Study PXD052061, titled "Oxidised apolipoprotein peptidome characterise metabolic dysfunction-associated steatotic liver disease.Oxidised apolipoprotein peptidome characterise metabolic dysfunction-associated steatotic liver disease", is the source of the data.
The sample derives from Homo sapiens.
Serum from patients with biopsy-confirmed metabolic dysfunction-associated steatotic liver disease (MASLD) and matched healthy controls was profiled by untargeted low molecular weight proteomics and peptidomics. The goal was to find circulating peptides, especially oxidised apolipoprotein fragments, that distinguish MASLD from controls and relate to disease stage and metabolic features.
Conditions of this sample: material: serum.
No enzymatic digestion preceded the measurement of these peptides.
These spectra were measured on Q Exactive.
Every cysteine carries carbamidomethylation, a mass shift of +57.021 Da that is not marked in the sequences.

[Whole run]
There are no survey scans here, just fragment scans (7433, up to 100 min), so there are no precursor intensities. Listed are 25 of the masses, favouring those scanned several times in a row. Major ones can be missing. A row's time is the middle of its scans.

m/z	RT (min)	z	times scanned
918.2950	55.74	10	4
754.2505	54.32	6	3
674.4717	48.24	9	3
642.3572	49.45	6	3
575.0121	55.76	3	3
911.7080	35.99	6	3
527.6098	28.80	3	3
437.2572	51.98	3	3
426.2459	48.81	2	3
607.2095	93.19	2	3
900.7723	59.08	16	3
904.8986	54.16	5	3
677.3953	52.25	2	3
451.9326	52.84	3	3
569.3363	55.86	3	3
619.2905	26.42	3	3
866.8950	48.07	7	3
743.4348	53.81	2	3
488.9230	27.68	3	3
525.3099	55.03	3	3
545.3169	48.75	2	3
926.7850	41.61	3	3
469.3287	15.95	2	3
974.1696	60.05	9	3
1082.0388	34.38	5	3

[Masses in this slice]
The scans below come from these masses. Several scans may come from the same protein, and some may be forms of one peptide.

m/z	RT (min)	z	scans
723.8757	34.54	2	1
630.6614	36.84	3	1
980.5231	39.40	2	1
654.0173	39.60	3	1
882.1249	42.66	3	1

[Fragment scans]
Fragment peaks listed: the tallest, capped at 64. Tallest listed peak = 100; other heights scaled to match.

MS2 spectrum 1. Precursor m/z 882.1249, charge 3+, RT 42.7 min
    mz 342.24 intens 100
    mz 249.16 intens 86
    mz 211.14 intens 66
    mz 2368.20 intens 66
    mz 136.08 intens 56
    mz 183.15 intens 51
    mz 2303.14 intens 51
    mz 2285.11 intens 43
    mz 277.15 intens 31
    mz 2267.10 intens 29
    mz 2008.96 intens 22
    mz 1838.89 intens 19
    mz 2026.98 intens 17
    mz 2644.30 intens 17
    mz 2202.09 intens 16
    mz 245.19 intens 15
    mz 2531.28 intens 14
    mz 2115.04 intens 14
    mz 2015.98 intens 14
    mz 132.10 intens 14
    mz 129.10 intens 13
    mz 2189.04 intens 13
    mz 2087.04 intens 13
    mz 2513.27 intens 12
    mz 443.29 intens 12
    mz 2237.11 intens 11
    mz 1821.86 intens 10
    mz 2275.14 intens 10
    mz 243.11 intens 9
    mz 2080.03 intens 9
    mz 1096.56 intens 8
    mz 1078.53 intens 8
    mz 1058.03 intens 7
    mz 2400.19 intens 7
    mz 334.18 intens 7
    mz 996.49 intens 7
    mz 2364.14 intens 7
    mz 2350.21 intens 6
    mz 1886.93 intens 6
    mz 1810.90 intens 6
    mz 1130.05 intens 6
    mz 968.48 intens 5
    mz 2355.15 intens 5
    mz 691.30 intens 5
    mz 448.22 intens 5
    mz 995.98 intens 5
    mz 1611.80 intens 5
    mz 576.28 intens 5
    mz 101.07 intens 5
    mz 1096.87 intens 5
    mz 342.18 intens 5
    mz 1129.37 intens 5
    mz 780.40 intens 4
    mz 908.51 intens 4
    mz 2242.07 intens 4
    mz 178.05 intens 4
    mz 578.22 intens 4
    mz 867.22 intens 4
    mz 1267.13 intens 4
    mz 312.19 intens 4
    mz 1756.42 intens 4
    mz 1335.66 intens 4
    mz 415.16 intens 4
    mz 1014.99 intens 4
Labelled peaks:
132.10	y1+
245.19	y2+
342.24	y3+
443.29	y4+
2368.20	y21+
2531.28	y22+
277.15	b2+
334.18	b3+
448.22	b4+
576.28	b5+
691.30	b6+
1335.66	b12+
2015.98	b17+
2115.04	b18+
1058.03	b18++
2202.09	b19+
2303.14	b20+
2400.19	b21+
2513.27	b22+
2350.21	y21-H2O+
2285.11	b20-H2O+
249.16	a2+
2275.14	a20+
183.15	internal PL-CO
211.14	internal PL
243.11	internal NQ
312.19	internal TPL
415.16	internal GNQD
101.07	immonium Q
136.08	immonium Y
Plausible peptides:
- IYGNQDTSSQLKKFYNQVSTPLL (99%)
From: Inter-alpha-trypsin inhibitor heavy chain H2 (ITIH2, P19823)

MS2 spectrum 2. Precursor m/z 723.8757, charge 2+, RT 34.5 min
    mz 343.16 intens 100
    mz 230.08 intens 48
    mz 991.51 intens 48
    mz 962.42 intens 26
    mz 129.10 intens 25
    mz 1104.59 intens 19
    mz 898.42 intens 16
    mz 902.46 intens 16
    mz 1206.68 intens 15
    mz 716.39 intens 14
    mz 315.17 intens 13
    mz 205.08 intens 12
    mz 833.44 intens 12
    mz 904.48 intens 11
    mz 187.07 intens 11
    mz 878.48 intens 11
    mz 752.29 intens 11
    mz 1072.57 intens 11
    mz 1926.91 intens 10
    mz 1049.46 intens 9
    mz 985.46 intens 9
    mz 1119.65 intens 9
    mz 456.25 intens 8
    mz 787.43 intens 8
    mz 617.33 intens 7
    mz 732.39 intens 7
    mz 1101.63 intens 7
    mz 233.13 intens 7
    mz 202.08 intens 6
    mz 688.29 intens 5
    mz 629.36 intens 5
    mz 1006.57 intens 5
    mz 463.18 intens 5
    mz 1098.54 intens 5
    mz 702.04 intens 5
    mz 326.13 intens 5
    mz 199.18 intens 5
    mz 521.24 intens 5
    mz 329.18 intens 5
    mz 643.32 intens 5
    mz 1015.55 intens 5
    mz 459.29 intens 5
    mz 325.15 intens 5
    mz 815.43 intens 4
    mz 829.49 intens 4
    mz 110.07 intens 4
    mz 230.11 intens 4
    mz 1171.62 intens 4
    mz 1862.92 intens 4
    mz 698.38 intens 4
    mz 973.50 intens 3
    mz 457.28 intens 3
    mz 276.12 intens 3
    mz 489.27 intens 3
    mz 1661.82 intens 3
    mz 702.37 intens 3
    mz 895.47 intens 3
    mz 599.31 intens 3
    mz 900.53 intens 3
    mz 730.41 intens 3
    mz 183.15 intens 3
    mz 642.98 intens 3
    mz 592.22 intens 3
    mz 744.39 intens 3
Labelled peaks:
205.08	y2+
276.12	y3+
732.39	y7+
833.44	y8+
904.48	y9+
991.51	y10+
1104.59	y11+
230.08	b2+
343.16	b3+
456.25	b4+
1072.57	b10+
1171.62	b11+
187.07	y2-H2O+
815.43	y8-H2O+
973.50	y10-H2O+
325.15	b3-H2O+
326.13	b3-NH3+
202.08	a2+
315.17	a3+
329.18	internal TQV
457.28	internal KTQV
Plausible peptides:
- NDLISATKTQVADA (99%)
From: Inter-alpha-trypsin inhibitor heavy chain H2 (ITIH2, P19823)
Likely also present: KLHELQEKLSPLGEEM(ox)RD (3+, m/z 723.37): y6+ 752.29, b7+ 878.48, y8+ 962.42, b8+ 1006.57, y9+ 1049.46, b9+ 1119.65, b10+ 1206.68

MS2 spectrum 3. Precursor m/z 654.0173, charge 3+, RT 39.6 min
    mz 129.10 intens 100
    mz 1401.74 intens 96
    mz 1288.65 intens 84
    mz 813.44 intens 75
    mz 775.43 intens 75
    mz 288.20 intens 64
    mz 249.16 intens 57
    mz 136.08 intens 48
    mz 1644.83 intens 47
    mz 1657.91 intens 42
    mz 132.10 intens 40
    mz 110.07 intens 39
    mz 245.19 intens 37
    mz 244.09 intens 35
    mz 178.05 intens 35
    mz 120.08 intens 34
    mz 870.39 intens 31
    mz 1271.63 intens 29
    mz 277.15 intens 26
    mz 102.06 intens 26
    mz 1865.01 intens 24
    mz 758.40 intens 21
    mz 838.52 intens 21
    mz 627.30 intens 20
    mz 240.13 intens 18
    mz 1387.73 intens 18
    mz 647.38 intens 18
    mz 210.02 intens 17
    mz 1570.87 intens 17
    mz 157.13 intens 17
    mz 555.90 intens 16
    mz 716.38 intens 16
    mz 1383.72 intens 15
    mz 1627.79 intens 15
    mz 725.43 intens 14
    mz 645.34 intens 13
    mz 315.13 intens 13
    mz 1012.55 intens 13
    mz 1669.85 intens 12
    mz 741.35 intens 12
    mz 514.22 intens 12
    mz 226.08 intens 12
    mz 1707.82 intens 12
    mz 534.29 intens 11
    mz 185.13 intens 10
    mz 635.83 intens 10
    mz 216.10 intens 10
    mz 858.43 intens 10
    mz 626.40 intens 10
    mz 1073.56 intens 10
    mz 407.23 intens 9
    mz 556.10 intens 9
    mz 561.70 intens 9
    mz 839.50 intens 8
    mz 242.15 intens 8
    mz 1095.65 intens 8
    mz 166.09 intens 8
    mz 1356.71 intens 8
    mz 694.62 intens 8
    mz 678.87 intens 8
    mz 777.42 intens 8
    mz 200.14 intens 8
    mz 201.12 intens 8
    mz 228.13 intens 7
Labelled peaks:
132.10	y1+
245.19	y2+
277.15	b2+
534.29	b4+
647.38	b5+
775.43	b6+
1073.56	b10+
1288.65	b12+
1401.74	b13+
758.40	b14++
1644.83	b15+
858.43	b16++
1271.63	b12-NH3+
635.83	b12-H2O++
1383.72	b13-H2O+
1627.79	b15-NH3+
249.16	a2+
157.13	internal AL-CO
185.13	internal AL
200.14	internal NI-CO
216.10	internal TN
226.08	internal NE-H2O
228.13	internal NI
242.15	internal IQ
244.09	internal NE
315.13	internal NEA
102.06	immonium E
136.08	immonium Y
Plausible peptides:
- YIEKIQPSGGTNINEALL (99%)
From: Inter-alpha-trypsin inhibitor heavy chain H2 (ITIH2, P19823)

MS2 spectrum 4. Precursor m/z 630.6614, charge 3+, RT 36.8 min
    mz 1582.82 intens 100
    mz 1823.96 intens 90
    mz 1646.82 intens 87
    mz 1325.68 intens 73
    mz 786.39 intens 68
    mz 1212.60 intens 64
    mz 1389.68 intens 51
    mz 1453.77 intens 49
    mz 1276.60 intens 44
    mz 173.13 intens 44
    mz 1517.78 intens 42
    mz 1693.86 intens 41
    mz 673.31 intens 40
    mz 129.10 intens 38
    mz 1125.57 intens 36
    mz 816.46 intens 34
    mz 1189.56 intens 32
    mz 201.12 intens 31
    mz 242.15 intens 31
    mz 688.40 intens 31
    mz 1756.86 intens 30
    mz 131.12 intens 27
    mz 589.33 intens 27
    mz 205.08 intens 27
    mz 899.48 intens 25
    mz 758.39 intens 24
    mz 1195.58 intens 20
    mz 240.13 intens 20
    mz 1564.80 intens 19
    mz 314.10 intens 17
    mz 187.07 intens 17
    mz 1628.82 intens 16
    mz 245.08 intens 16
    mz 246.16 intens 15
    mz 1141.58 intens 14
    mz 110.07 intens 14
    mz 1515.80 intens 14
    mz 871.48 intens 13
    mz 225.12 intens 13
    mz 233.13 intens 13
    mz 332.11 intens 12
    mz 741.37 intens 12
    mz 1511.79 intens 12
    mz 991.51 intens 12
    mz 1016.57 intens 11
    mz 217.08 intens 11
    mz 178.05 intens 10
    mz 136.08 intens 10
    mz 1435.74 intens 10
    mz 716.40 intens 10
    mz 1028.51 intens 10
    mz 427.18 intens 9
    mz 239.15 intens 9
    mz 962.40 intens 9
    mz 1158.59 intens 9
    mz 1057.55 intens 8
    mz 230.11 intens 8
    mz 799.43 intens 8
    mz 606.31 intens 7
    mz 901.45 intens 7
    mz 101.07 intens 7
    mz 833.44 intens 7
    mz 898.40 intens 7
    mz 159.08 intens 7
Compared with scan 2, the neutral mass is about 443.23 Da heavier. The peaks in common include that scan's y2+, y8+ and y10+. Moved by the same mass: scan 2's b2+ to 673.31 (b5+ here), b3+ to 786.39 (b6+ here), b4+ to 899.48 (b7+ here), b10+ to 1515.80 (b13+ here).
Labelled peaks:
205.08	y2+
833.44	y8+
991.51	y10+
673.31	b5+
786.39	b6+
899.48	b7+
1057.55	b9+
1158.59	b10+
1515.80	b13+
187.07	y2-H2O+
758.39	a6+
871.48	a7+
101.07	immonium Q
Plausible peptides:
- TWRNDLISATKTQVADA (90%)
From: Inter-alpha-trypsin inhibitor heavy chain H2 (ITIH2, P19823)

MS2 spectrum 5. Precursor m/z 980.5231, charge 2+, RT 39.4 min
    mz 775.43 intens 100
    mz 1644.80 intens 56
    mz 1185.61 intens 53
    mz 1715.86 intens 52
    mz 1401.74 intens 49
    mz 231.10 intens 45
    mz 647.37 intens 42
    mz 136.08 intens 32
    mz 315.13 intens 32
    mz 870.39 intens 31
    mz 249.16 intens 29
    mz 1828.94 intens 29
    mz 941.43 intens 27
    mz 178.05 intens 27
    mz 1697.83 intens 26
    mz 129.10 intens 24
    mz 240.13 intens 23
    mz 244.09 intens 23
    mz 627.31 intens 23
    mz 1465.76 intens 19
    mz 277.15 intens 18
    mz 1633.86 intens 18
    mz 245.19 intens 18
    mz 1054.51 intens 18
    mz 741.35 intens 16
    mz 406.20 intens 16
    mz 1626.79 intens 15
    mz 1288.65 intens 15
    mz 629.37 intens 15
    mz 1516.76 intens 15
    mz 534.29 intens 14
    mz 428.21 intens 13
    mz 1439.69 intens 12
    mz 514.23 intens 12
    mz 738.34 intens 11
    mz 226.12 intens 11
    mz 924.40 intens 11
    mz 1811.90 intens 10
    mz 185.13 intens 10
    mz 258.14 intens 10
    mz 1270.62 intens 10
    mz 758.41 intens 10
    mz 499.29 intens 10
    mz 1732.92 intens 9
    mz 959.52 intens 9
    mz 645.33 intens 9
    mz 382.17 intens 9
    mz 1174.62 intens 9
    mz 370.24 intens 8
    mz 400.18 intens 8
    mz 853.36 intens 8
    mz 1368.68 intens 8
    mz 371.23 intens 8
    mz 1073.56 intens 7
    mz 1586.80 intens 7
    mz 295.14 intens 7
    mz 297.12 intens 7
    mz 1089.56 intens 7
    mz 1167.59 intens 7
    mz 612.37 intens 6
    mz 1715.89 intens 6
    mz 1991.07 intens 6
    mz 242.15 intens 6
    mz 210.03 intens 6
The same neutral mass as scan 3, in a different charge state and at about the same time. Recurring here: that scan's b2+, b4+, b5+, b6+, b10+, b12+, b13+ and y2+.
Labelled peaks:
245.19	y2+
1185.61	y12+
277.15	b2+
406.20	b3+
534.29	b4+
647.37	b5+
775.43	b6+
959.52	b8+
1073.56	b10+
1174.62	b11+
1288.65	b12+
1401.74	b13+
1715.86	b16+
1828.94	b17+
629.37	b5-H2O+
758.41	b6-NH3+
1697.83	b16-H2O+
249.16	a2+
185.13	internal AL
226.12	internal QP
240.13	internal EK-H2O
242.15	internal IQ
244.09	internal NE
258.14	internal EK
297.12	internal NEA-H2O
315.13	internal NEA
370.24	internal KIQ
371.23	internal IEK
400.18	internal PSGGT
428.21	internal INEA
499.29	internal EKIQ
514.23	internal PSGGTN
136.08	immonium Y
Plausible peptides:
- YIEKIQPSGGTNINEALL (99%)
From: Inter-alpha-trypsin inhibitor heavy chain H2 (ITIH2, P19823)

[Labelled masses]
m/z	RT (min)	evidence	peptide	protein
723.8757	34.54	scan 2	NDLISATKTQVADA	ITIH2
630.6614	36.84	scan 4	TWRNDLISATKTQVADA	ITIH2
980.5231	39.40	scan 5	YIEKIQPSGGTNINEALL	ITIH2
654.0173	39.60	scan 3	YIEKIQPSGGTNINEALL	ITIH2
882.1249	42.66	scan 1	IYGNQDTSSQLKKFYNQVSTPLL	ITIH2

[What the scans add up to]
- Scans 1, 2, 3, 4 and 5: 4 peptides of Inter-alpha-trypsin inhibitor heavy chain H2 (ITIH2, P19823). These scans cover residues 357-373, 376-393 and 476-498 of its 946 residues.